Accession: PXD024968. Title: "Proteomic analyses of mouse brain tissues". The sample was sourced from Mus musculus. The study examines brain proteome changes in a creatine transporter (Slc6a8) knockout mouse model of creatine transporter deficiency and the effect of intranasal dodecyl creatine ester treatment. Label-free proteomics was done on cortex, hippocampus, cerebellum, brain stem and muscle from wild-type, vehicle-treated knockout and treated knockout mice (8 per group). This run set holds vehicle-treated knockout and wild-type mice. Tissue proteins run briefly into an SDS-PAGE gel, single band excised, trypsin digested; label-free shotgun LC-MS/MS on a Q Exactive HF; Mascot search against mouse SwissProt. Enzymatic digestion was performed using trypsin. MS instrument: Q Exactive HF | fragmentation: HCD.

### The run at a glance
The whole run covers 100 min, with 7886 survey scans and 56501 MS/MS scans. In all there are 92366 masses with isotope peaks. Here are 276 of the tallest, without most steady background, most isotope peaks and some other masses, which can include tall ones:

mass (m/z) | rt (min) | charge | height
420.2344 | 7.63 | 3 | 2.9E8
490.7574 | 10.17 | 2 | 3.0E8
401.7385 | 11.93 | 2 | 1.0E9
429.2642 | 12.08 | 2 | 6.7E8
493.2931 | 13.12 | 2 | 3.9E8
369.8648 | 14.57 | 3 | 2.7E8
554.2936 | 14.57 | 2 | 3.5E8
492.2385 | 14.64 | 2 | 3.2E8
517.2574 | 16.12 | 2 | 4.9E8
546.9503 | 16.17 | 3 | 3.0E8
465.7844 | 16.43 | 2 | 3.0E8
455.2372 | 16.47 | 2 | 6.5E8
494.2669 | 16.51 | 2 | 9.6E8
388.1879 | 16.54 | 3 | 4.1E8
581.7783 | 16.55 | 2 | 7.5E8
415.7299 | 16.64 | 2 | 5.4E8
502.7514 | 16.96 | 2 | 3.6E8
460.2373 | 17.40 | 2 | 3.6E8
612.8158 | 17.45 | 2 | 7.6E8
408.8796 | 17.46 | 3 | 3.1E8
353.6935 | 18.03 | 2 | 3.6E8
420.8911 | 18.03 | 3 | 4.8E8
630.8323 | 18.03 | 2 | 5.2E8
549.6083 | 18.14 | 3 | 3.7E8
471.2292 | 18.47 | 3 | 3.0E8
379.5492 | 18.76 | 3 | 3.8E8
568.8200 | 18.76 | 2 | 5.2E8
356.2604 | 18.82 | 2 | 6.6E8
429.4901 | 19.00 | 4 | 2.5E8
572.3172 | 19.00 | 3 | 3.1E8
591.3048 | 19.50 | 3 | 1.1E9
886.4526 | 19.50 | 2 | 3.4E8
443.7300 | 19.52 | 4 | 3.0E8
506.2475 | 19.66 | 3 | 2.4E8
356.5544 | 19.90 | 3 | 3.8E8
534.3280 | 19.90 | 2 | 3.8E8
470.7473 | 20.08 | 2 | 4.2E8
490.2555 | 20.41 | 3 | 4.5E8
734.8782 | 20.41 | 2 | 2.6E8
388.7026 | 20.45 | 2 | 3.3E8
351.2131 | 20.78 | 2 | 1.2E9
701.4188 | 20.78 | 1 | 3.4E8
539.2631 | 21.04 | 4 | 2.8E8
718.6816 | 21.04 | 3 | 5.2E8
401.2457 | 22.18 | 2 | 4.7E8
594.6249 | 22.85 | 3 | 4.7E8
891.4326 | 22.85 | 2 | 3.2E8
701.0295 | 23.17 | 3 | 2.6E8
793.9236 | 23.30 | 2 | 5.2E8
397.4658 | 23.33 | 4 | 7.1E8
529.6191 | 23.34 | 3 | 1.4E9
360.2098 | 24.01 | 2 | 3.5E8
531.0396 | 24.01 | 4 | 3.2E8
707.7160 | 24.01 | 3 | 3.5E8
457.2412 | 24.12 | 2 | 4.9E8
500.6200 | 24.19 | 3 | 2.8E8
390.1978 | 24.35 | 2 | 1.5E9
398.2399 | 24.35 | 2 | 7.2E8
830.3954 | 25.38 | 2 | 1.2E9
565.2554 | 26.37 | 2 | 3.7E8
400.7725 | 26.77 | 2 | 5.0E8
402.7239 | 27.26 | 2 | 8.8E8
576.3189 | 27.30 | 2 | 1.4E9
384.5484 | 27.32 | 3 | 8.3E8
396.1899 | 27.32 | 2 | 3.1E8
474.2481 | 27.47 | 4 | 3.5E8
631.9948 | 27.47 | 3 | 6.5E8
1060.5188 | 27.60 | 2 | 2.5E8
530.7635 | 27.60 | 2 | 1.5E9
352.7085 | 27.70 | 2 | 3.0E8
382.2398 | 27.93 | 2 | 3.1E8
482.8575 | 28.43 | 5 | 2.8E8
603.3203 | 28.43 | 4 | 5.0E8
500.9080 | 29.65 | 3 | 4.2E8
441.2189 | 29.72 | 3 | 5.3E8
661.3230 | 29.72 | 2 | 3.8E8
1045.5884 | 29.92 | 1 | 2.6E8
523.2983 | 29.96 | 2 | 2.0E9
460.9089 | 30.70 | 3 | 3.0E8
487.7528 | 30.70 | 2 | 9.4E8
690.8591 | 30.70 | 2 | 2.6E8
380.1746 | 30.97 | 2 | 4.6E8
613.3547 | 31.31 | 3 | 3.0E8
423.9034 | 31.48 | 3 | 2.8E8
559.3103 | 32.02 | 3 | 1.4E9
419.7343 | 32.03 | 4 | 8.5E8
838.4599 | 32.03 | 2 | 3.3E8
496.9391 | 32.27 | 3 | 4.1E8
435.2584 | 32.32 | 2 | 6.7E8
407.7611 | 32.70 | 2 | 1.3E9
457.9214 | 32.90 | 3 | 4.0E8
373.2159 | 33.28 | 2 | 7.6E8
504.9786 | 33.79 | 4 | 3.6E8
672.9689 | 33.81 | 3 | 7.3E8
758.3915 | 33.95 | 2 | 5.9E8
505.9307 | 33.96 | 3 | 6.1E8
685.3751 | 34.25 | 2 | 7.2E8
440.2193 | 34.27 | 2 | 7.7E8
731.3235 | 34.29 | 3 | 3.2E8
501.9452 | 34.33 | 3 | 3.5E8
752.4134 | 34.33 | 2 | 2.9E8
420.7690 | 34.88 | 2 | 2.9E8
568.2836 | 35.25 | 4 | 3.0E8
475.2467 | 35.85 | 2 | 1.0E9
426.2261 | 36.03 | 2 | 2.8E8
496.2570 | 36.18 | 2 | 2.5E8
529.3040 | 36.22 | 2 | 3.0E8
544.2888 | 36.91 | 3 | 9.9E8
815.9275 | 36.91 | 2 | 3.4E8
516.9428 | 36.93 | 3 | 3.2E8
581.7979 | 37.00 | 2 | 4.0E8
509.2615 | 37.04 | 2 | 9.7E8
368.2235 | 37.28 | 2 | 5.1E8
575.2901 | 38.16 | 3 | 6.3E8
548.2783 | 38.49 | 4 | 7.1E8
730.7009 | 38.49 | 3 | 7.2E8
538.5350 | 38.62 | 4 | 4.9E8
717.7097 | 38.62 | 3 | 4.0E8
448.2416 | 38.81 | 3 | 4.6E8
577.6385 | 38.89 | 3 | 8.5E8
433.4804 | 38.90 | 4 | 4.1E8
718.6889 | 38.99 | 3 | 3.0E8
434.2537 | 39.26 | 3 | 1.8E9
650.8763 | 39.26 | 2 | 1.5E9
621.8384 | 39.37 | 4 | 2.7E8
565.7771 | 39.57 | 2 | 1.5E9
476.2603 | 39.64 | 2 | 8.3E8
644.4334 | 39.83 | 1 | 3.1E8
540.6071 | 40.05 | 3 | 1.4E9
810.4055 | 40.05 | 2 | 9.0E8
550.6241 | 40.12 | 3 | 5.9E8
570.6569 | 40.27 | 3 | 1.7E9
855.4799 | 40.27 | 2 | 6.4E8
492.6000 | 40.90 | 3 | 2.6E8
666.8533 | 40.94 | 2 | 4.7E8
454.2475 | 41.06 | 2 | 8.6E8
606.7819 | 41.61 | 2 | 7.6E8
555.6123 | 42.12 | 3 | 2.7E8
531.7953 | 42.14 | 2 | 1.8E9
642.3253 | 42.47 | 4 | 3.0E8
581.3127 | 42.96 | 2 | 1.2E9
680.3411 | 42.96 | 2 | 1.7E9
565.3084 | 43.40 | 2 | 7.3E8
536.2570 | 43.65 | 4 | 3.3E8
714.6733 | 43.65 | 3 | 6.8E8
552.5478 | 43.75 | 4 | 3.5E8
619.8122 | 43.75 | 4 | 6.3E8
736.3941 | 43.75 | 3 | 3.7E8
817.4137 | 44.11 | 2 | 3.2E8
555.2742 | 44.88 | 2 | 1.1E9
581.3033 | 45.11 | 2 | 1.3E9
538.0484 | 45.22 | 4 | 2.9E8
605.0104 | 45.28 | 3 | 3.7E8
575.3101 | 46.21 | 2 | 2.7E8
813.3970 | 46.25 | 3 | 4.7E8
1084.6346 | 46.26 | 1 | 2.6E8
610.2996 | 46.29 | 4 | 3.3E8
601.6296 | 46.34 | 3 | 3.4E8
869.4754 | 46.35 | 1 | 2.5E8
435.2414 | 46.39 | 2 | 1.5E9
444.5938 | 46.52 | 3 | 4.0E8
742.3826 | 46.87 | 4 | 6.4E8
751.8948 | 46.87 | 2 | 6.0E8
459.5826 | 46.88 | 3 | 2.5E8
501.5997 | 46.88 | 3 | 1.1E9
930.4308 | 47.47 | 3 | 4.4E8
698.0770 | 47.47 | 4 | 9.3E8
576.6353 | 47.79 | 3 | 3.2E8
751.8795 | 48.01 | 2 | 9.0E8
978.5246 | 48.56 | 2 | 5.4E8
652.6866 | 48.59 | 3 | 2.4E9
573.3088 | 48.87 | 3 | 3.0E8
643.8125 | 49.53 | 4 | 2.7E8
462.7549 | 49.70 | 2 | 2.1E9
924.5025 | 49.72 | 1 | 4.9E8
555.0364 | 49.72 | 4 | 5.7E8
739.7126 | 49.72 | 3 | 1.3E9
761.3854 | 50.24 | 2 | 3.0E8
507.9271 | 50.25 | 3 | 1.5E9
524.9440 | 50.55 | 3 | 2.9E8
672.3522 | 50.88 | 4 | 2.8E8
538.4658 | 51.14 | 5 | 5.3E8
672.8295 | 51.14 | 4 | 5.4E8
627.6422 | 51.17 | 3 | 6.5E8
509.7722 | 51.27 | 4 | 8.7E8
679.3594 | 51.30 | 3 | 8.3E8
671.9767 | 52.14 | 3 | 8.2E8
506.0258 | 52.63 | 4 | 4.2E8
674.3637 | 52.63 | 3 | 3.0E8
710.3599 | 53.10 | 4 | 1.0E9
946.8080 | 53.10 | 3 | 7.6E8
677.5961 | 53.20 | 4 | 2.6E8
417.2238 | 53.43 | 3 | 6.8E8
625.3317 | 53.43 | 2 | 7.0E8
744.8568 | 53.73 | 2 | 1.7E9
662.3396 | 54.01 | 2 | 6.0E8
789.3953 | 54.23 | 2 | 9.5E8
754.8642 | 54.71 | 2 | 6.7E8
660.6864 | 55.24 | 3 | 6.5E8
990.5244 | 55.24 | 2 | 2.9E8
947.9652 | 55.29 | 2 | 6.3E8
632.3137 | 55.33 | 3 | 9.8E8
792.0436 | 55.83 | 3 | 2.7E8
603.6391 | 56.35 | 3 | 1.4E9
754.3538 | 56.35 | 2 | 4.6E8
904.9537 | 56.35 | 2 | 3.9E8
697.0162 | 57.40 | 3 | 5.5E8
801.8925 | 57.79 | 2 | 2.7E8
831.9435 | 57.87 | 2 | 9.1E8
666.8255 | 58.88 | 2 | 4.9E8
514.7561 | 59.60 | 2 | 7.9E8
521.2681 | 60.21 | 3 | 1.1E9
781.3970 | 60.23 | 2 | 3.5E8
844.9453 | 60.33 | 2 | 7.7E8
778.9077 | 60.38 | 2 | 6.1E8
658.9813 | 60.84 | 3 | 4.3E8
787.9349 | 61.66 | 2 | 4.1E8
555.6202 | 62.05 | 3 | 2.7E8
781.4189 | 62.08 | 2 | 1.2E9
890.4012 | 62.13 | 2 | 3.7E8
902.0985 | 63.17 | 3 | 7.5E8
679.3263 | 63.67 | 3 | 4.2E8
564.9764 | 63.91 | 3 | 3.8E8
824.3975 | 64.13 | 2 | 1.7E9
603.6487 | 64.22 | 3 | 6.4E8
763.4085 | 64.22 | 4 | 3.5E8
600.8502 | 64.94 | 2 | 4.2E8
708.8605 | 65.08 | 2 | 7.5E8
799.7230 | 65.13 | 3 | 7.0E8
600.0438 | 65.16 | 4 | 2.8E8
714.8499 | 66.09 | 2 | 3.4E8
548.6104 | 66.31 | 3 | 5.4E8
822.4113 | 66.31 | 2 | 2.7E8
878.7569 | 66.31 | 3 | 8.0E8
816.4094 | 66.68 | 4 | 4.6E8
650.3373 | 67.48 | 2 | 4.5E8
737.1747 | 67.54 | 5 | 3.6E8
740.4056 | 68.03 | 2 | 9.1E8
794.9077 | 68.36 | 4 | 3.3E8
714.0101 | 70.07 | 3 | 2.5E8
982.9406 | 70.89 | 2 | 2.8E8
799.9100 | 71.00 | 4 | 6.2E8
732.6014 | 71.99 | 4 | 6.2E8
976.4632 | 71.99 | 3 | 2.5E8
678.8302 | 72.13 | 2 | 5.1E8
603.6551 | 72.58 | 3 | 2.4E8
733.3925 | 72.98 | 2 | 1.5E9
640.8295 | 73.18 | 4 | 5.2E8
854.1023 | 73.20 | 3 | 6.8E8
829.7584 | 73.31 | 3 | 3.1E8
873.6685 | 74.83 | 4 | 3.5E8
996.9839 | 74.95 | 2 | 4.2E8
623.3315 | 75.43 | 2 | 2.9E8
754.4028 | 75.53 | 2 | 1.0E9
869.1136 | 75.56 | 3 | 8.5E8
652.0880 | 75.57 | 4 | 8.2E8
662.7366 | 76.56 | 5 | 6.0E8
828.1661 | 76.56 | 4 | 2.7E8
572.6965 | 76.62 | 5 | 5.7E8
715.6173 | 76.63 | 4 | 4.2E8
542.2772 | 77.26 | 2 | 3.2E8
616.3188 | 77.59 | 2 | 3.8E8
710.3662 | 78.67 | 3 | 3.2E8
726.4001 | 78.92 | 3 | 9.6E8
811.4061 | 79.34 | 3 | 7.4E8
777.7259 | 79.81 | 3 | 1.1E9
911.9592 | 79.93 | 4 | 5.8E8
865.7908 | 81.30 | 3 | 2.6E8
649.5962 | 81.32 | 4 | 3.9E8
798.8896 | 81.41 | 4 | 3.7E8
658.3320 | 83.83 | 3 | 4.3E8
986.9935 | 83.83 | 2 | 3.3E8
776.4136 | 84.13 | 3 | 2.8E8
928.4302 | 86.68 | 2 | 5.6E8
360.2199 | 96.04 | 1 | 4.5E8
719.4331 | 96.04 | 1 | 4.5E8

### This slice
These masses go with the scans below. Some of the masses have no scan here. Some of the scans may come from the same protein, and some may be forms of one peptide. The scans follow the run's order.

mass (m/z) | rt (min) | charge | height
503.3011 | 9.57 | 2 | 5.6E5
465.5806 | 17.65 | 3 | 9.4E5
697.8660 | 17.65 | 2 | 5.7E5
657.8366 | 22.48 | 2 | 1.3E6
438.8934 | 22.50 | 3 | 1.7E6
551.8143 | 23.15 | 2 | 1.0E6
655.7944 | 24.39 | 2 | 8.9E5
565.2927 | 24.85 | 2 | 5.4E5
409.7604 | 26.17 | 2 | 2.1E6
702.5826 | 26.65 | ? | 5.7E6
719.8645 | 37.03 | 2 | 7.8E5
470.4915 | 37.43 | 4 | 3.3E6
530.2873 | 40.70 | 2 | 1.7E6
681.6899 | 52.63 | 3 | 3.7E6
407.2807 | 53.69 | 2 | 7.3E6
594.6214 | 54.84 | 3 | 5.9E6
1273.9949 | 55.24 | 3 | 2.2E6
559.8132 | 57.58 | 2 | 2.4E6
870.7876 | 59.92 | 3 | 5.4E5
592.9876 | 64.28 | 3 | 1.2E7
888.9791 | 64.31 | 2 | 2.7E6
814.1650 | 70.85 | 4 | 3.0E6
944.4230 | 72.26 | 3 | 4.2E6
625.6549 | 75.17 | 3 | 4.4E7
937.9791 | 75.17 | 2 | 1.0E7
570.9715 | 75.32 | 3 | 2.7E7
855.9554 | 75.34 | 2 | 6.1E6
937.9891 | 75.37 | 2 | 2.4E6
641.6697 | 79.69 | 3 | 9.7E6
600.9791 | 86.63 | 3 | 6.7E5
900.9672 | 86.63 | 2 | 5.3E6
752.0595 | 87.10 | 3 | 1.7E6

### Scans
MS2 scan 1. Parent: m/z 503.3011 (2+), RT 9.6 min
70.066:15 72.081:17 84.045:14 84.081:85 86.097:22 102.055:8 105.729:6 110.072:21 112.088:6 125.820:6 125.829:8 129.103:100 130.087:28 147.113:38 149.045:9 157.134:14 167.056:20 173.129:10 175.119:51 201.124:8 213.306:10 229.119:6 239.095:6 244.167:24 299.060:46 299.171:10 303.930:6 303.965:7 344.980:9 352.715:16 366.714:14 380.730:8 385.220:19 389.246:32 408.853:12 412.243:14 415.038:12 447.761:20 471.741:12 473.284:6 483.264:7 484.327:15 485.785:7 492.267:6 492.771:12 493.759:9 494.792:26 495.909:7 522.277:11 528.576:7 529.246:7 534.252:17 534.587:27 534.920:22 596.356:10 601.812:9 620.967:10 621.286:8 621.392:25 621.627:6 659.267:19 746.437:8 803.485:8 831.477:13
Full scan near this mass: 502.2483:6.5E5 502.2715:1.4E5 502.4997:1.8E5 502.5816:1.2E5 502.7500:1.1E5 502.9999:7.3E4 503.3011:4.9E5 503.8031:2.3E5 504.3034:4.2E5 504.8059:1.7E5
What each peak is:
70.066: immonium P
72.081: immonium V
84.045: immonium E-H2O
86.097: immonium L/I
102.055: immonium E
110.072: immonium H
112.088: immonium R-NH3
175.119: y1
201.124: a2
229.119: b2
366.714: b6^2
380.730: y6-NH3^2
385.220: b3
389.246: y6^2
484.327: y4
494.792: precursor-NH3^2
522.277: b4
621.392: y5
803.485: a7
831.477: b7
Rank 1: VERHPLVR - 95%
Source protein: Kelch-like protein 40 (Klhl40, Q9D783)

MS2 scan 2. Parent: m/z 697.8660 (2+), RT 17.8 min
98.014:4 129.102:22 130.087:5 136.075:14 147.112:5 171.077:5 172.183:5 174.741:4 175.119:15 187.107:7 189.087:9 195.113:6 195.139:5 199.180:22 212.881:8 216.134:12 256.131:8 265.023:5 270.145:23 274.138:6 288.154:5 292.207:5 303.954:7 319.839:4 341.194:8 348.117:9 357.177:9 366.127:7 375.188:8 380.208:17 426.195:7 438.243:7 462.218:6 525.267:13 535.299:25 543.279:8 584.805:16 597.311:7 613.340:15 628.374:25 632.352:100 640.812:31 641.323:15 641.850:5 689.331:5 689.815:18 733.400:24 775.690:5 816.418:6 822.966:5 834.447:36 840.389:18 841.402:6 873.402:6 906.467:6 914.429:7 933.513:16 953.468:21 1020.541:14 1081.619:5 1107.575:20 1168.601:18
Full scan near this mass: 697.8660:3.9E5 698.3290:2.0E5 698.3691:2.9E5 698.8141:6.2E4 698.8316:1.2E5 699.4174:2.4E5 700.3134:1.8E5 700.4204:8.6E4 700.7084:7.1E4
What each peak is:
129.102: y1-H2O
130.087: y1-NH3
147.112: y1
171.077: b2-H2O
187.107: y2-NH3
189.087: b2
195.113: internal PP
256.131: internal SVS-H2O
270.145: b3-H2O
274.138: internal SVS
288.154: b3
341.194: y3
357.177: b4-H2O
375.188: b4
438.243: y4
462.218: b5
535.299: y5
543.279: b6-H2O
632.352: y6
733.400: y7
834.447: y8
933.513: y9
1020.541: y10
1107.575: y11
Rank 1: TSVSSVTTPPPHGK - 99%
Source protein: Isoform 2 of Voltage-dependent L-type calcium channel subunit beta-1 (Cacnb1, Q8R3Z5-2) (or a close relative)

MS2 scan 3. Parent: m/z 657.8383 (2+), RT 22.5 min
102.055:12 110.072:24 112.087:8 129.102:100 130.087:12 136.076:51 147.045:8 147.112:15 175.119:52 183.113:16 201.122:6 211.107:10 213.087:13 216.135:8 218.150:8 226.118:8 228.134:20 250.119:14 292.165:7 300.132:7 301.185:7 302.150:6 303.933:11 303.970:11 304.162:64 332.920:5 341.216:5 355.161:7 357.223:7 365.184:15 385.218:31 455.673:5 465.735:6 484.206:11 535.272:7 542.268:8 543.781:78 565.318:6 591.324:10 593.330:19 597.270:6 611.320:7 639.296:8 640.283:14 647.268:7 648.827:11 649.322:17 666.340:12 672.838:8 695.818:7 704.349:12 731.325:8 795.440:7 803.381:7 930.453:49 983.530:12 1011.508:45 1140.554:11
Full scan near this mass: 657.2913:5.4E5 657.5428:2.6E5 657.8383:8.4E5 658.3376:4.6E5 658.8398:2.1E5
What each peak is:
102.055: immonium E
112.087: immonium R-NH3
175.119: y1
201.122: a2
211.107: b2-H2O
304.162: y2
357.223: a3
385.218: b3
465.735: y8^2
535.272: y9-NH3^2
543.781: y9^2
611.320: b5
648.827: precursor-H2O^2
649.322: precursor-NH3^2
704.349: y6
795.440: b7
930.453: y8
1011.508: b9
1140.554: b10
Rank 1: IDRPEAISEER - 99%
Source protein: Small COPII coat GTPase SAR1B (Sar1b, Q9CQC9)

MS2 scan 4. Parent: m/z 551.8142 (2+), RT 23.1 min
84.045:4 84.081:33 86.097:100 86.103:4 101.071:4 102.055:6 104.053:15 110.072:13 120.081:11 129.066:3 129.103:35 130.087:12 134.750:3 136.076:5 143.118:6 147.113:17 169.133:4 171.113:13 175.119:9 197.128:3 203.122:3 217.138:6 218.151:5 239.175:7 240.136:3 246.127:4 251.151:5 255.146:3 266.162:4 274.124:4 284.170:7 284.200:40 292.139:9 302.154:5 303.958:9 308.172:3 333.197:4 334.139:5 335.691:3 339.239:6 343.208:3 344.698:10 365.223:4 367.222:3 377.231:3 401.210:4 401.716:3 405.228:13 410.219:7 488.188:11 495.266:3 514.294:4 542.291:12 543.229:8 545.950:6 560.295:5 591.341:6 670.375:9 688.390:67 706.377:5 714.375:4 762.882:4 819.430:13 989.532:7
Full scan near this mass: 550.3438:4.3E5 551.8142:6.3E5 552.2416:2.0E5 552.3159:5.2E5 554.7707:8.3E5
What each peak is:
84.081: immonium K-NH3
86.097: immonium L/I
104.053: immonium M
110.072: immonium H
129.103: y1-H2O
130.087: y1-NH3
143.118: a2
147.113: y1
171.113: b2
251.151: internal HI
266.162: y2-H2O
284.170: y2
284.200: b3
292.139: internal PGH
302.154: internal GIM
308.172: internal GHI
344.698: y6^2
405.228: internal PGHI
410.219: y7^2
495.266: y9^2
591.341: y5
688.390: y6
706.377: b7
819.430: y7
989.532: y9
Rank 1: IGIMPGHIHK - 99%
Source protein: Succinate--CoA ligase [ADP/GDP-forming] subunit alpha, mitochondrial (Suclg1, Q9WUM5)

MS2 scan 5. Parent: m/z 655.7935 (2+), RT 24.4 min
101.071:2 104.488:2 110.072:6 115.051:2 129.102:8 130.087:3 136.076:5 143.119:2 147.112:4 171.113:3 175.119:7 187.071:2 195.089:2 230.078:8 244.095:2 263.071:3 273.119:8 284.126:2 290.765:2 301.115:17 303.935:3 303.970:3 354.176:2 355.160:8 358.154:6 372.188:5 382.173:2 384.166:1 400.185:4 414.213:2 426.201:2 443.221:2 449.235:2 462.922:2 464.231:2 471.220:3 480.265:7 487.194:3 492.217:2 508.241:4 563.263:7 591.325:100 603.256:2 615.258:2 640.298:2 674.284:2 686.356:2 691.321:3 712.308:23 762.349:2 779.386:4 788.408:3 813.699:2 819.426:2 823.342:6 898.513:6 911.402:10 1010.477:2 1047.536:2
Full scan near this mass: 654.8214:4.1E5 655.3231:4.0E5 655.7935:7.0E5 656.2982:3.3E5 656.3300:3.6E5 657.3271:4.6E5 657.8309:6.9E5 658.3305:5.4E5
What each peak is:
101.071: immonium Q
110.072: immonium H
115.051: b2
230.078: b3
244.095: internal GDA
273.119: a4
301.115: b4
354.176: internal QPQ
355.160: internal PQE
358.154: y3
372.188: a5
382.173: b5-H2O
400.185: b5
471.220: b6
487.194: y4
563.263: internal PQEHA
615.258: y5
712.308: y6
823.342: y7-NH3
911.402: y8
1010.477: y9
Rank 1: GGDAVAQPQEHAM - 99%
Source protein: Isoform 2 of Voltage-dependent L-type calcium channel subunit beta-1 (Cacnb1, Q8R3Z5-2) (or a close relative)

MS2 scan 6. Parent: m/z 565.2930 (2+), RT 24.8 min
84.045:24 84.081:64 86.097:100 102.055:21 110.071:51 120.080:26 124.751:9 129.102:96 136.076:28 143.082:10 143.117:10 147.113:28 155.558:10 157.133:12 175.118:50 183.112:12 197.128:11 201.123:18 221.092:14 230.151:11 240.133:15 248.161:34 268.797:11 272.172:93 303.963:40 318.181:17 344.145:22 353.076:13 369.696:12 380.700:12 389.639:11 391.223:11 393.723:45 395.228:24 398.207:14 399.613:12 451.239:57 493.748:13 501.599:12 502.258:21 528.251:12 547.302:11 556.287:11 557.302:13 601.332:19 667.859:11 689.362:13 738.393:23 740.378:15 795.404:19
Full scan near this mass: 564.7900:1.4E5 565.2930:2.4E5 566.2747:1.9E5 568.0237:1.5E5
What each peak is:
84.045: immonium E-H2O
86.097: immonium L/I
102.055: immonium E
110.071: immonium H
136.076: immonium Y
175.118: y1
221.092: b2
272.172: y2
369.696: y6^2
398.207: y7^2
502.258: y4
528.251: b5
556.287: precursor-NH3^2
601.332: y5
738.393: y6
795.404: y7
Rank 1: YGLGHVTEPR picked at isotope +1 - 99%
Source protein: Perilipin-4 (Plin4, O88492)

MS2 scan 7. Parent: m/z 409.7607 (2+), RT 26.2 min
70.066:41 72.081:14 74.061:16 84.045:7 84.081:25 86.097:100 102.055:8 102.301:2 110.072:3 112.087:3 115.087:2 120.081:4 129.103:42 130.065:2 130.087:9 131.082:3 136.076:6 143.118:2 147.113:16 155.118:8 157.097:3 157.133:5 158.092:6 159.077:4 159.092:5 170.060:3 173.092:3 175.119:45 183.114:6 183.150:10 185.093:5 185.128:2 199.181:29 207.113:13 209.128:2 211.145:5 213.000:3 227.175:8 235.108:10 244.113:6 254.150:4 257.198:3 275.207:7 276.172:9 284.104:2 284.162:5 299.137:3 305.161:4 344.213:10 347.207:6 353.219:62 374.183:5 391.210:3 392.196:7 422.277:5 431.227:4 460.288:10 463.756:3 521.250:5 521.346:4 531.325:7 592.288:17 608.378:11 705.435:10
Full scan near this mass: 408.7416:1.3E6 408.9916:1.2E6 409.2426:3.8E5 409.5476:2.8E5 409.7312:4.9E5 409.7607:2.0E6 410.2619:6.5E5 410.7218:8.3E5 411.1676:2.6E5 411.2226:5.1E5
What each peak is:
70.066: immonium P
72.081: immonium V
84.081: immonium K-NH3
86.097: immonium L/I
120.081: immonium F
129.103: y1-H2O
130.087: y1-NH3
147.113: y1
157.097: internal PS-CO
183.150: a2
185.093: internal PS
211.145: b2
257.198: y2-H2O
275.207: y2
276.172: internal FK
284.162: internal PSV
344.213: y6-H2O^2
353.219: y6^2
422.277: y3
431.227: internal PSVF
521.346: y4
608.378: y5
705.435: y6
Rank 1: LPSVFKK - 99%
Source protein: 3-ketoacyl-CoA thiolase, mitochondrial (Acaa2, Q8BWT1)

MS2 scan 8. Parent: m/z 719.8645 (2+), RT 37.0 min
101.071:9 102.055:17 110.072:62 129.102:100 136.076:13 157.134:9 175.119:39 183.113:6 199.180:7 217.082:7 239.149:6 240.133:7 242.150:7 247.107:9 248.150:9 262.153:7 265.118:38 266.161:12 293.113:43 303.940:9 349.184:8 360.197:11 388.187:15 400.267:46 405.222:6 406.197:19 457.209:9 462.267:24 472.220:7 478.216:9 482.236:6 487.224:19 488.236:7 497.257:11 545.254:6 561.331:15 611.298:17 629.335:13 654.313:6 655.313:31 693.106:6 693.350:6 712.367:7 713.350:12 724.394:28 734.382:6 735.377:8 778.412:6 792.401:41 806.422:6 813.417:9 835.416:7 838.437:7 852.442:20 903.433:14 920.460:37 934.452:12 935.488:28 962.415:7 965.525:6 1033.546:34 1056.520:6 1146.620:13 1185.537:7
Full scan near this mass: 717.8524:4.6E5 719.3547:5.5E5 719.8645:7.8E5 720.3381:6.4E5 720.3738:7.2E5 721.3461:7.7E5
What each peak is:
101.071: immonium Q
102.055: a1
136.076: immonium Y
175.119: y1
265.118: a2
293.113: b2
388.187: b3-H2O
400.267: y3
406.197: b3
629.335: y5
792.401: y6
903.433: y7-NH3
920.460: y7
1033.546: y8
1146.620: y9
Rank 1: EYLLQYNDPKR - 90%
Source protein: NADH dehydrogenase [ubiquinone] 1 beta subcomplex subunit 4 (Ndufb4, Q9CQC7)
Probably mixed in: KMEGDLNEM(ox)EIQLNHANR (3+), giving y3 360.197, y4 497.257, y5 611.298, y7 852.442, y8 965.525

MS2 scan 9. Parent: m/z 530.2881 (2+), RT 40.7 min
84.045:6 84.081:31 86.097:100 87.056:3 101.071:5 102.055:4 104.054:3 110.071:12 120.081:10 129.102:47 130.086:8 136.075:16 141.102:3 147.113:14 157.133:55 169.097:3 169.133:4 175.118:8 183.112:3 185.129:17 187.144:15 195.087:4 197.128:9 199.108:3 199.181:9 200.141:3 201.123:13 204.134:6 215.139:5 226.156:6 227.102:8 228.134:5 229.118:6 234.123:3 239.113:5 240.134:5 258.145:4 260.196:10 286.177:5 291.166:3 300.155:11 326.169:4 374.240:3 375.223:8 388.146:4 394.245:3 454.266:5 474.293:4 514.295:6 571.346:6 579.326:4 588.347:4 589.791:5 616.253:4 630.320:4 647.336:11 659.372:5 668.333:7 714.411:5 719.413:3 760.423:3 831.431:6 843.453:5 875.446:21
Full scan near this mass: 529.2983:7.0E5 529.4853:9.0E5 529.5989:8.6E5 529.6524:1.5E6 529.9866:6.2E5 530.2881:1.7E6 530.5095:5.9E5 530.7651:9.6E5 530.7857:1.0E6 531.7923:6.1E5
What each peak is:
84.081: immonium K-NH3
86.097: immonium L/I
87.056: immonium N
129.102: y1-H2O
130.086: y1-NH3
147.113: y1
157.133: a2
185.129: b2
200.141: internal IN-CO
201.123: internal ID-CO
228.134: internal IN
229.118: internal ID
258.145: y5-H2O^2
260.196: y2
300.155: b3
375.223: y3
388.146: internal NSAD
647.336: y6
760.423: y7
875.446: y8
Rank 1: AIDINSADIK - 99%
Source protein: Protein unc-45 homolog B (Unc45b, Q8CGY6)

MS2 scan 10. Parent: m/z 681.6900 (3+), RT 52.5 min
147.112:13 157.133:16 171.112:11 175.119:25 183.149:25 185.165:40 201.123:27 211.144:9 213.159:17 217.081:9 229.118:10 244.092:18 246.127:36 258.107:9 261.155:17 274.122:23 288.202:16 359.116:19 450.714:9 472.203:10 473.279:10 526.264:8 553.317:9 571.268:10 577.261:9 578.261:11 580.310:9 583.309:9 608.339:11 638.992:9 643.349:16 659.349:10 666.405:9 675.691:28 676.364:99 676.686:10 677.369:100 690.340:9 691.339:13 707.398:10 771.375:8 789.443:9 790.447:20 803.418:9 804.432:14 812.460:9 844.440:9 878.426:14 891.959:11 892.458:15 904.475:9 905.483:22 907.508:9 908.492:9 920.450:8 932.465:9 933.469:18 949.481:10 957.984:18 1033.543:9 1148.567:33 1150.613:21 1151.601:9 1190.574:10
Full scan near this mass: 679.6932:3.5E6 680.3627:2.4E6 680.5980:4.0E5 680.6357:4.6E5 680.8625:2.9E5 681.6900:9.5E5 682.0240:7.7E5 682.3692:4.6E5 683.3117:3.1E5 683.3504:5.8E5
What each peak is: no ion series assigned
Rank 1: none found

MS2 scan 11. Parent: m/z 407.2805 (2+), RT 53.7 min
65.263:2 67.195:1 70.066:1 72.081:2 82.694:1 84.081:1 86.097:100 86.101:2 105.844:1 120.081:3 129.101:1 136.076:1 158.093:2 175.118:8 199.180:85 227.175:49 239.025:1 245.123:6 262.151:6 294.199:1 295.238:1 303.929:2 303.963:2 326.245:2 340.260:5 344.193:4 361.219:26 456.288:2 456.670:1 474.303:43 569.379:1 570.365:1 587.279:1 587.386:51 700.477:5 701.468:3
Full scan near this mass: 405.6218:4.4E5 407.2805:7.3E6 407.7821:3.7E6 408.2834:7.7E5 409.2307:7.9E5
What each peak is:
72.081: immonium V
86.097: immonium L/I
158.093: y1-NH3
175.118: y1
199.180: a2
227.175: b2
245.123: y2-NH3
262.151: y2
294.199: y5^2
326.245: internal ILV
340.260: b3
344.193: y3-NH3
361.219: y3
456.288: y4-H2O
474.303: y4
569.379: y5-H2O
570.365: y5-NH3
587.386: y5
700.477: y6
Rank 1: LLILVSR - 98%
Source protein: C->U-editing enzyme APOBEC-2 (Apobec2, Q9WV35)

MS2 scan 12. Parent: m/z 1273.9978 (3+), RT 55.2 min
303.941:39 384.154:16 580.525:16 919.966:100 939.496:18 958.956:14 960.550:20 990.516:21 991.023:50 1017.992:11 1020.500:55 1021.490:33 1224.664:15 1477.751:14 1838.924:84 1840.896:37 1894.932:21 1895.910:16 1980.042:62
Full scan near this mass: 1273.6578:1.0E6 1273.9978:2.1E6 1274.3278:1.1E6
What each peak is: no ion series assigned
Rank 1: no peptide assigned

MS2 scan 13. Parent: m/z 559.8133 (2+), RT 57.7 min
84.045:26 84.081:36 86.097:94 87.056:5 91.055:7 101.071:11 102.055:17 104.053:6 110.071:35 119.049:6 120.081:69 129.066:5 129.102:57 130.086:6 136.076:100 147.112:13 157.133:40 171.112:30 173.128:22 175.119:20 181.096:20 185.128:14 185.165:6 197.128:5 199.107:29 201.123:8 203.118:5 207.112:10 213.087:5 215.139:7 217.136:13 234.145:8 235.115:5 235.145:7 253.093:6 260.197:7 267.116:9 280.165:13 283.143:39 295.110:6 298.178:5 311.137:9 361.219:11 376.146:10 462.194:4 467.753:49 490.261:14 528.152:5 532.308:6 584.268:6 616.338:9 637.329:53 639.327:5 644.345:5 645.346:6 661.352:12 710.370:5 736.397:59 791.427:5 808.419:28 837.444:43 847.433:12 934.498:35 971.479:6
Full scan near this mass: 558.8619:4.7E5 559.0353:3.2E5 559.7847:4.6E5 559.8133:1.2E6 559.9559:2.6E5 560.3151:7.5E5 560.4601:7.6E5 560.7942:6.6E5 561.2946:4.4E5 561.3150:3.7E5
What each peak is:
84.045: immonium E-H2O
86.097: immonium L/I
102.055: immonium E
120.081: immonium F
157.133: a2
171.112: internal PT-CO
173.128: internal TV-CO
175.119: y1
181.096: internal PT-H2O
185.128: b2
199.107: internal PT
201.123: internal TV
280.165: internal PTV-H2O
298.178: internal PTV
361.219: y3
467.753: y8^2
490.261: y4
637.329: y5
736.397: y6
837.444: y7
934.498: y8
Rank 1: ALPTVFESVR - 99%
Source protein: Kelch-like protein 40 (Klhl40, Q9D783)

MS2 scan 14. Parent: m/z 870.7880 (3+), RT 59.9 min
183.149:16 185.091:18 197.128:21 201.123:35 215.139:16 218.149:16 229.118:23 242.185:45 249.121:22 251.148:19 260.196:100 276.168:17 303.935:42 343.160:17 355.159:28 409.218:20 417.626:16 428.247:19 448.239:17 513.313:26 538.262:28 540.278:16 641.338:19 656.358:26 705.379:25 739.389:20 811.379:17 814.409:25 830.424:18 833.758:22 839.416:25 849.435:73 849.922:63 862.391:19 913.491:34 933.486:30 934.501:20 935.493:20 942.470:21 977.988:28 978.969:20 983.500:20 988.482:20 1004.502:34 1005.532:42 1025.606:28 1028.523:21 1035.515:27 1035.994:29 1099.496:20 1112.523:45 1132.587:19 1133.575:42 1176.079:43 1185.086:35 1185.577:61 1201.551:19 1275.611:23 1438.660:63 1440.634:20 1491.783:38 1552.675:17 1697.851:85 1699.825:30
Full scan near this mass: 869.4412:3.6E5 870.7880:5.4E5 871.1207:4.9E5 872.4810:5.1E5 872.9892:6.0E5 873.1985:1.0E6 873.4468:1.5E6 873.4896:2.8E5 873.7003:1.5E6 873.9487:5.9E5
What each peak is:
242.185: b2
260.196: y2
343.160: internal QVD
428.247: b4
448.239: b9-H2O^2
513.313: y9^2
656.358: b6
739.389: y7-NH3
849.435: y15^2
849.922: b16^2
913.491: b9
933.486: y17-H2O^2
942.470: y17^2
977.988: y18^2
1025.606: y9
1035.515: y19^2
1176.079: b22^2
1185.086: y22^2
1697.851: y15
Rank 1: LKGEIDASVPEMEADLRGPQVDIK - 90%
Source protein: AHNAK nucleoprotein (Ahnak, E9Q616)

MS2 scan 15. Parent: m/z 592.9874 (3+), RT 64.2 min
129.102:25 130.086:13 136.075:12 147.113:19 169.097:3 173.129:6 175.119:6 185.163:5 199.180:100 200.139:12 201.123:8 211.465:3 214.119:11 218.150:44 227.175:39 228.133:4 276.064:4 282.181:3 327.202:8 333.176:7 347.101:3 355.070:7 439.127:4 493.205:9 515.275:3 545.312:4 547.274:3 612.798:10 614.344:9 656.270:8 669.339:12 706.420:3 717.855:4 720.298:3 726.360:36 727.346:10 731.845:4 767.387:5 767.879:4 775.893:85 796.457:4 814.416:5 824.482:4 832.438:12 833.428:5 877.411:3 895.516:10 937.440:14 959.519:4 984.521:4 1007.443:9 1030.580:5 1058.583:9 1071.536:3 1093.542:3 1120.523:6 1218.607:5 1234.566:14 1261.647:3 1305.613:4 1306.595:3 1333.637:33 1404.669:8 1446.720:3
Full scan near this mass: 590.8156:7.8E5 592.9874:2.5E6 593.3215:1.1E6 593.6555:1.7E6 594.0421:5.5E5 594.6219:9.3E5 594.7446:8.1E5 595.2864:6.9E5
What each peak is:
129.102: y1-H2O
130.086: y1-NH3
136.075: immonium Y
147.113: y1
199.180: a2
200.139: y2-H2O
201.123: y2-NH3
214.119: internal VN
218.150: y2
227.175: b2
228.133: internal NL
276.064: internal C(cam)D
282.181: internal PLA
327.202: internal IVN
333.176: y3
347.101: internal C(cam)DA
439.127: internal YC(cam)D
493.205: y4
515.275: internal NLMR
547.274: y9^2
612.798: y10^2
656.270: y5
669.339: y11^2
720.298: internal PLAYC(cam)D
726.360: y12^2
767.387: y13-NH3^2
775.893: y13^2
832.438: y14^2
937.440: y8
1093.542: y9
Rank 1: LIVNLMRPLAYC(cam)DAK - 99%
Source protein: Annexin A6 (Anxa6, P14824)

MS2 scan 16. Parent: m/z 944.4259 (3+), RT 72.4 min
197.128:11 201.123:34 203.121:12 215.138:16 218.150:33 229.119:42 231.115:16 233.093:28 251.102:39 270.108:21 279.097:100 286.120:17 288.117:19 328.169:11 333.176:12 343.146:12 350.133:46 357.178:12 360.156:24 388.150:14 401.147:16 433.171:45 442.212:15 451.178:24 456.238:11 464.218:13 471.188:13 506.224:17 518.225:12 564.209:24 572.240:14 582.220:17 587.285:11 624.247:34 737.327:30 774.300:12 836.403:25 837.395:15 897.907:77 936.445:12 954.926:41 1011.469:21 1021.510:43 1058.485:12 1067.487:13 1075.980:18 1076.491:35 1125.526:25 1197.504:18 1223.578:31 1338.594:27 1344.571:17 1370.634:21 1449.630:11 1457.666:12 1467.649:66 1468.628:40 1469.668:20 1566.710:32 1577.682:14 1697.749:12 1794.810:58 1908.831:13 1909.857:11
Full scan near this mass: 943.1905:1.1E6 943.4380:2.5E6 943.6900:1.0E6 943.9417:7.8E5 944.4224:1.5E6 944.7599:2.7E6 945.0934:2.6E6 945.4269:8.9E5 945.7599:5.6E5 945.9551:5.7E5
What each peak is:
201.123: y2-NH3
203.121: internal MV-CO
218.150: y2
229.119: internal VE
231.115: internal MV
233.093: internal TM
251.102: a2
270.108: internal DAT-H2O
279.097: b2
288.117: internal DAT
328.169: internal PMV
333.176: y3
350.133: b3
357.178: internal EIN
360.156: internal MVE
433.171: b4-H2O
442.212: internal NPMV
451.178: b4
464.218: y4
564.209: b5-H2O
572.240: internal PMVED
582.220: b5
624.247: y5
737.327: y6
836.403: y7
897.907: y16^2
954.926: y17^2
1011.469: y18^2
1021.510: y9
1067.487: y19-NH3^2
1075.980: y19^2
1076.491: y19^2 isotope
1125.526: y20^2
1223.578: y11
1338.594: y12
1449.630: y13-H2O
1467.649: y13
1566.710: y14
1697.749: y15
1794.810: y16
1908.831: y17
Rank 1: YDATMVEINPMVEDSDGKVLC(cam)MDAK - 99%
Source protein: Succinate--CoA ligase [ADP-forming] subunit beta, mitochondrial (Sucla2, Q9Z2I9)

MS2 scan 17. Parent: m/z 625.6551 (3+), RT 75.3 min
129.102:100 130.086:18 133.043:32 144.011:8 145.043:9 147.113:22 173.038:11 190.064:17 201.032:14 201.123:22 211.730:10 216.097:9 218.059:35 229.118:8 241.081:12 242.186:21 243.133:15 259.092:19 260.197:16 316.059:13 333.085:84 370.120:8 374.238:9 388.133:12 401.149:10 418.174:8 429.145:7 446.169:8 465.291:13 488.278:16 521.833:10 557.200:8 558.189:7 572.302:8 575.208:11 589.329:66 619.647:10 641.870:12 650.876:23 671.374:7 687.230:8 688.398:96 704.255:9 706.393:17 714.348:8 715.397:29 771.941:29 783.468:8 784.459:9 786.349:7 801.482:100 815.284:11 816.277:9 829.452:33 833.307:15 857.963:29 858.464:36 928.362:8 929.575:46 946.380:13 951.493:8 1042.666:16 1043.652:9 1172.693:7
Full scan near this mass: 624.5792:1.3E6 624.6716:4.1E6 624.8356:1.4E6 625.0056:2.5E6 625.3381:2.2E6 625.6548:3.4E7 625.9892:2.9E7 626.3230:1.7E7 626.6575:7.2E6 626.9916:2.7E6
What each peak is:
129.102: y1-H2O
130.086: y1-NH3
133.043: a1
147.113: y1
190.064: a2
201.123: internal VT
216.097: internal TN
218.059: b2
229.118: internal DL
241.081: internal EE-H2O
242.186: y2-H2O
243.133: internal LE
259.092: internal EE
260.197: y2
333.085: b3
374.238: y3
388.133: internal EEE
418.174: a4
446.169: b4
465.291: y8^2
488.278: y4
521.833: y9^2
557.200: b5-H2O
572.302: y5-NH3
575.208: b5
589.329: y5
619.647: precursor-H2O^3
641.870: y11-H2O^2
650.876: y11^2
671.374: y6-NH3
688.398: y6
704.255: b6
706.393: y12-H2O^2
715.397: y12^2
771.941: y13^2
783.468: y7-H2O
784.459: y7-NH3
801.482: y7
815.284: b7-H2O
829.452: y14^2
857.963: y15^2
858.464: y15^2 isotope
928.362: b8-H2O
929.575: y8
946.380: b8
1042.666: y9
Rank 1: C(cam)GDLEEELKIVTNNLK - 99%
Source protein: Tropomyosin beta chain (Tpm2, P58774)

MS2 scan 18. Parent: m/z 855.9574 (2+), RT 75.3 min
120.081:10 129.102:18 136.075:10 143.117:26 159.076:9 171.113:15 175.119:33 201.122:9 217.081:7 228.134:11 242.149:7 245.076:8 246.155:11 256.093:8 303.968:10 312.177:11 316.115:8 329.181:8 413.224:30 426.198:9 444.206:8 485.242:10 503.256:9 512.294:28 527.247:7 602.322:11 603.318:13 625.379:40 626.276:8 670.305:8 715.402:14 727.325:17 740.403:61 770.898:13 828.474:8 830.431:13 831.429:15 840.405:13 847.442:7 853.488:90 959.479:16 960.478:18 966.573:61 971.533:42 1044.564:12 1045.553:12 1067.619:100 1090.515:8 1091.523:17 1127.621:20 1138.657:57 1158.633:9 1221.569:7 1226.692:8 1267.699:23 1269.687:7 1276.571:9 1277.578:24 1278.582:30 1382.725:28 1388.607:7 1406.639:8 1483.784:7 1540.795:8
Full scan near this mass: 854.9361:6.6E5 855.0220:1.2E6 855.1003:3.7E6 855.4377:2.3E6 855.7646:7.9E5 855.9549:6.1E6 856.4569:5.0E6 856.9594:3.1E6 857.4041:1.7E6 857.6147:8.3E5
What each peak is:
143.117: a2
159.076: internal GT
171.113: b2
175.119: y1
201.122: internal VT
217.081: internal TD
228.134: b3
245.076: internal DE
312.177: y2
316.115: internal DEA
329.181: b4
413.224: y3
426.198: b5-H2O
444.206: b5
512.294: y4
625.379: y5
626.276: b7-H2O
727.325: b8-H2O
740.403: y6
770.898: y14^2
840.405: b9-H2O
847.442: precursor-NH3^2
853.488: y7
966.573: y8
1067.619: y9
1138.657: y10
1267.699: y11
1382.725: y12
1483.784: y13
1540.795: y14
Rank 1: GIGTDEATIIDIVTHR - 99%
Source protein: Annexin A6 (Anxa6, P14824)

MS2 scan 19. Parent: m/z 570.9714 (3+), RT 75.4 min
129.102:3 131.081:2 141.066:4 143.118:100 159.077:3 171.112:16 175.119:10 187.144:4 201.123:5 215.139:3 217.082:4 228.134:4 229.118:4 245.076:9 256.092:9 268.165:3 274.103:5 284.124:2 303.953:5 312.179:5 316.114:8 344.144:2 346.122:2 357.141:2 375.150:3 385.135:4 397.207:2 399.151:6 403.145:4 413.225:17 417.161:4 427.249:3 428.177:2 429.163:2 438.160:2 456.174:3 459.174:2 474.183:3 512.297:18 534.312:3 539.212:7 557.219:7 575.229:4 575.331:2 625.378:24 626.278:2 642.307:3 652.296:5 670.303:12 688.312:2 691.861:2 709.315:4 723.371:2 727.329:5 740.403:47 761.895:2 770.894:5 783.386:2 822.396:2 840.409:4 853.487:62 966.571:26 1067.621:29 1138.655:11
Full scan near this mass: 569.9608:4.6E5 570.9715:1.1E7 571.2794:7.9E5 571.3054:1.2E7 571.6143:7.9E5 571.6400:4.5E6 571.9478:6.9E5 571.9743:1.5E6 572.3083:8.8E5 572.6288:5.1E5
The same neutral mass as scan 18, in a different charge state and at about the same time. Recurring here: that scan's y4, y5, y6, y7, y8, y9, y10 and y14^2.
What each peak is:
131.081: internal GT-CO
141.066: internal GT-H2O
143.118: a2
159.077: internal GT
171.112: b2
175.119: y1
187.144: internal TI-CO
201.123: internal VT
215.139: internal TI
217.082: internal TD
228.134: b3
229.118: internal ID
245.076: internal DE
256.092: internal GTD-H2O
274.103: internal GTD
312.179: y2
316.114: internal DEA
346.122: internal TDE
403.145: internal GTDE
413.225: y3
417.161: internal TDEA
427.249: y7^2
512.297: y4
534.312: y9^2
625.378: y5
626.278: b7-H2O
691.861: y12^2
723.371: y6-NH3
727.329: b8-H2O
740.403: y6
761.895: y14-H2O^2
770.894: y14^2
840.409: b9-H2O
853.487: y7
966.571: y8
1067.621: y9
1138.655: y10
Rank 1: GIGTDEATIIDIVTHR - 99%
Source protein: Annexin A6 (Anxa6, P14824)

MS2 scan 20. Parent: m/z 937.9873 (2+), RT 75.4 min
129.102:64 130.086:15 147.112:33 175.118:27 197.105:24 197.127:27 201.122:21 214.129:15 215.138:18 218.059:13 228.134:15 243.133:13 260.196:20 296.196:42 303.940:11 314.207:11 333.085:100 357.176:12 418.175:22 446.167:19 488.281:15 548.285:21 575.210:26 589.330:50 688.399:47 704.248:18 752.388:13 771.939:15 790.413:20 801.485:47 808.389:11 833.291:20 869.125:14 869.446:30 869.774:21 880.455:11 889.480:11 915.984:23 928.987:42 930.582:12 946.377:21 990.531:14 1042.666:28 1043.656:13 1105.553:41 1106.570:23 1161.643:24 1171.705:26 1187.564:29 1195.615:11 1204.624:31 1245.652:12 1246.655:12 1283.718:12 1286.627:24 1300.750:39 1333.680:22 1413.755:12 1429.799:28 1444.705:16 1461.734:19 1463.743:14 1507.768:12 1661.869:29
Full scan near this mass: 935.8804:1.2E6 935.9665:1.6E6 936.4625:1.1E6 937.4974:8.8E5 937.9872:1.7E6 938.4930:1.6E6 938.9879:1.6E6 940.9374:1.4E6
Same neutral mass as scan 17, at another charge and at about the same time. Shared peaks include scan 17's y1, y2, y4, y5, y6, y7, y9 and y13^2.
What each peak is:
129.102: y1-H2O
130.086: y1-NH3
147.112: y1
201.122: internal VT
218.059: b2
228.134: internal NL
243.133: internal LE
260.196: y2
333.085: b3
418.175: a4
446.167: b4
488.281: y4
575.210: b5
589.330: y5
688.399: y6
704.248: b6
771.939: y13^2
801.485: y7
808.389: b14^2
833.291: b7
928.987: precursor-H2O^2
946.377: b8
1042.666: y9
1171.705: y10
1187.564: b10
1283.718: y11-NH3
1286.627: b11
1300.750: y11
1429.799: y12
Rank 1: C(cam)GDLEEELKIVTNNLK - 90%
Source protein: Tropomyosin beta chain (Tpm2, P58774)
Probably mixed in: ITVVQEVDTVEIC(cam)GALK (2+), giving b2 215.138, b3 314.207, y5 548.285, y7 790.413, y8 889.480, y9 990.531, y10 1105.553, y11 1204.624

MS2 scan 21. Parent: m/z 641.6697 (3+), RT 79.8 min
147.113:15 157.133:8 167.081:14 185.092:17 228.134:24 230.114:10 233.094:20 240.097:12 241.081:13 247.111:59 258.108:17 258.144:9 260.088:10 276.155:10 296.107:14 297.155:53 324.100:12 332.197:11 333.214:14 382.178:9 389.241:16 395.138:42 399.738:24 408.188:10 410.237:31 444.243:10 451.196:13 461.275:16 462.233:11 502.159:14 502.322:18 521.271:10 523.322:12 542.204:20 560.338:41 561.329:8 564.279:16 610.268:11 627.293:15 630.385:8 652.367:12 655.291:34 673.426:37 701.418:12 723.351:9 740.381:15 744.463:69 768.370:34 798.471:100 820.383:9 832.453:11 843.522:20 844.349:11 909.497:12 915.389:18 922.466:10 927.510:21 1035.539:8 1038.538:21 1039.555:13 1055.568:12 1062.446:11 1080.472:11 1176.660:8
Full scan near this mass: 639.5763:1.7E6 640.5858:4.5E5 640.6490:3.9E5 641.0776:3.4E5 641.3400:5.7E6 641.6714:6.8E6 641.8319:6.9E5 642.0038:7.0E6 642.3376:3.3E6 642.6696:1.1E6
What each peak is:
147.113: y1
233.094: a2
260.088: internal SGD
333.214: y3
444.243: y4-NH3
461.275: y4
462.233: internal KDAF
502.159: b5-H2O
560.338: y5
673.426: y6
723.351: b14-NH3^2
744.463: y7
843.522: y8
844.349: b8-H2O
915.389: b9-H2O
1062.446: b10-H2O
1080.472: b10
1176.660: y11
Rank 1: EMSGDVKDAFVAIVQSVK - 90%
Source protein: Annexin A6 (Anxa6, P14824)
Probably mixed in: C(cam)YAFLLVQEPAQIIEK (3+), giving y2 276.155, b2 324.100, y3 389.241, b3 395.138, y4 502.322, b4 542.204, y5 630.385, b5 655.291, y6 701.418, b6 768.370, y7 798.471, y8 927.510, y9 1055.568

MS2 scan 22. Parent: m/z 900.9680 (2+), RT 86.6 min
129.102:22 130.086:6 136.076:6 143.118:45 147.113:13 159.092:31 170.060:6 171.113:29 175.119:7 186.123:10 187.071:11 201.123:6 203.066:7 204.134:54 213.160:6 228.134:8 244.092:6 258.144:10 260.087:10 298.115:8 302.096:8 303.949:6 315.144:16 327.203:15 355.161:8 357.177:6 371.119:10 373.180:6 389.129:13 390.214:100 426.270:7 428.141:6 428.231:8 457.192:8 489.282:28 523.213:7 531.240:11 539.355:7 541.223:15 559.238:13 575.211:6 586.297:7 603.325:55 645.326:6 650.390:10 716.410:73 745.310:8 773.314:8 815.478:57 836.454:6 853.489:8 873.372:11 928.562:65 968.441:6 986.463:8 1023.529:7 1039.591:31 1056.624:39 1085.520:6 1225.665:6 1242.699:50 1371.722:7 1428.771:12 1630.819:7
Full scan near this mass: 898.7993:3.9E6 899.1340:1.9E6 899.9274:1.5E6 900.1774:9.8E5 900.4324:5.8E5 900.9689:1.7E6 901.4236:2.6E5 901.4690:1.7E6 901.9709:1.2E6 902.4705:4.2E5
What each peak is:
129.102: y1-H2O
130.086: y1-NH3
143.118: a2
147.113: y1
159.092: immonium W
171.113: b2
186.123: y2-H2O
187.071: internal GE
201.123: internal LS
203.066: internal SD
204.134: y2
213.160: internal LV
228.134: internal LN
258.144: b3
260.087: internal SDG
302.096: internal DGE
315.144: internal WQ
327.203: internal VLN
355.161: b4-H2O
389.129: internal SDGE
390.214: y3
426.270: internal VLNV
428.231: internal WQL
489.282: y4
531.240: a6
541.223: b6-H2O
559.238: b6
586.297: y5-NH3
603.325: y5
716.410: y6
745.310: b7
815.478: y7
873.372: b8
928.562: y8
968.441: b9-H2O
986.463: b9
1039.591: y9-NH3
1056.624: y9
1085.520: b10
1225.665: y10-NH3
1242.699: y10
1428.771: y12
1630.819: y14
Rank 1: GLSDGEWQLVLNVWGK - 99%
Source protein: Myoglobin (Mb, P04247)

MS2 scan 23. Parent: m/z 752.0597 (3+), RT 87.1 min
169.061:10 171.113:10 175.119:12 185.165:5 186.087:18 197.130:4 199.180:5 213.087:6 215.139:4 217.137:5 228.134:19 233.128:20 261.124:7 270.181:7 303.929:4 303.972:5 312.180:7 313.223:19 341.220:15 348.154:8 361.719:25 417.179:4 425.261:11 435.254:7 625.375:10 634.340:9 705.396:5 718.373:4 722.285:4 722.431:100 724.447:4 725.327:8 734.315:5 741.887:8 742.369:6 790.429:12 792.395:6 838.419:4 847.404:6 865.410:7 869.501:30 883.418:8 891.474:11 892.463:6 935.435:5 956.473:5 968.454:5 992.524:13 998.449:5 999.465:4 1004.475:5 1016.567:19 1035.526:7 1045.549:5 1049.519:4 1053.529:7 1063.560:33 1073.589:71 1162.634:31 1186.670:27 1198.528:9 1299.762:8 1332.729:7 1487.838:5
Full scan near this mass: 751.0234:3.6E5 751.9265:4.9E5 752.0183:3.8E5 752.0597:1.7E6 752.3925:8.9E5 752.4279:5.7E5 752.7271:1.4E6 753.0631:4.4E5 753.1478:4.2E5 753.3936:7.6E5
What each peak is:
169.061: b2-NH3
175.119: y1
186.087: b2
197.130: internal TL-H2O
215.139: internal TL
233.128: internal PY-CO
261.124: internal PY
312.180: y2
348.154: internal PYS
361.719: y6^2
425.261: y3
435.254: y7^2
625.375: y5
722.431: y6
869.501: y7
1016.567: y8
1073.589: y9
1186.670: y10
1299.762: y11
1487.838: y13
Rank 1: ANPYSSFSTLLGFFPSIIHR - 99%
Source protein: NADH-ubiquinone oxidoreductase chain 5 (Mtnd5, P03921)
Probably mixed in: AVGIVATTGVSTEIGK (2+), giving b2 171.113, b3 228.134, b4 341.220, y6 634.340, y8 790.429, y9 891.474, y10 992.524, y11 1063.560, y12 1162.634, y14 1332.729

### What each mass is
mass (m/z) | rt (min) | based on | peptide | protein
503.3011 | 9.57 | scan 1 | VERHPLVR | Klhl40
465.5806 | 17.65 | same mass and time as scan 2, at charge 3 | TSVSSVTTPPPHGK | Cacnb1 (or a close relative)
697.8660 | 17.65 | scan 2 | TSVSSVTTPPPHGK | Cacnb1 (or a close relative)
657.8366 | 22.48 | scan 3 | IDRPEAISEER | Sar1b
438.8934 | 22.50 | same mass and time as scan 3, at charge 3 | IDRPEAISEER | Sar1b
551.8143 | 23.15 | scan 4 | IGIMPGHIHK | Suclg1
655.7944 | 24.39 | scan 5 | GGDAVAQPQEHAM | Cacnb1 (or a close relative)
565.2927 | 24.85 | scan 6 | YGLGHVTEPR picked at isotope +1 | Plin4
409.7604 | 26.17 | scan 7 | LPSVFKK | Acaa2
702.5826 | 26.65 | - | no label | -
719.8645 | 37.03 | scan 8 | EYLLQYNDPKR | Ndufb4
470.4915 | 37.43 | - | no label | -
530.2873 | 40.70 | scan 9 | AIDINSADIK | Unc45b
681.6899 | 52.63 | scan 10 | no label | -
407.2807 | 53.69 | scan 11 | LLILVSR | Apobec2
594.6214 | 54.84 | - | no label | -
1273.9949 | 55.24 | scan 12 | no label | -
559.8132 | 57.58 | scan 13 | ALPTVFESVR | Klhl40
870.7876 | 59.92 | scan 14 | LKGEIDASVPEMEADLRGPQVDIK | Ahnak
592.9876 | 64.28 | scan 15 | LIVNLMRPLAYC(cam)DAK | Anxa6
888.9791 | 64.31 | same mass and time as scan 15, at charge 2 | LIVNLMRPLAYC(cam)DAK | Anxa6
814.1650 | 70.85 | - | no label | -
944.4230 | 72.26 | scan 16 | YDATMVEINPMVEDSDGKVLC(cam)MDAK | Sucla2
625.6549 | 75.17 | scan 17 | C(cam)GDLEEELKIVTNNLK | Tpm2
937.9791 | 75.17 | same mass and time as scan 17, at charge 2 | C(cam)GDLEEELKIVTNNLK | Tpm2
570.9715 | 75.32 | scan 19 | GIGTDEATIIDIVTHR | Anxa6
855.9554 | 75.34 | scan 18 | GIGTDEATIIDIVTHR | Anxa6
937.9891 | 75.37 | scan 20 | C(cam)GDLEEELKIVTNNLK | Tpm2
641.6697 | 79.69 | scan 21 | EMSGDVKDAFVAIVQSVK | Anxa6
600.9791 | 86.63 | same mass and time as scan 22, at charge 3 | GLSDGEWQLVLNVWGK | Mb
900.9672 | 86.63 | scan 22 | GLSDGEWQLVLNVWGK | Mb
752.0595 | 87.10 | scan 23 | ANPYSSFSTLLGFFPSIIHR | Mtnd5

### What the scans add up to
- Scans 1 and 13: 2 peptides of Kelch-like protein 40 (Klhl40, Q9D783). These scans cover residues 216-225 and 238-245 of its 621 residues.
- Scans 2 and 5: 2 peptides of Isoform 2 of Voltage-dependent L-type calcium channel subunit beta-1 (Cacnb1, Q8R3Z5-2). These scans cover residues 241-254 and 512-524 of its 677 residues. Each could also come from a close relative.
- Scans 15, 18, 19 and 21: 3 peptides of Annexin A6 (Anxa6, P14824). These scans cover residues 85-99, 378-393 and 581-598 of its 673 residues.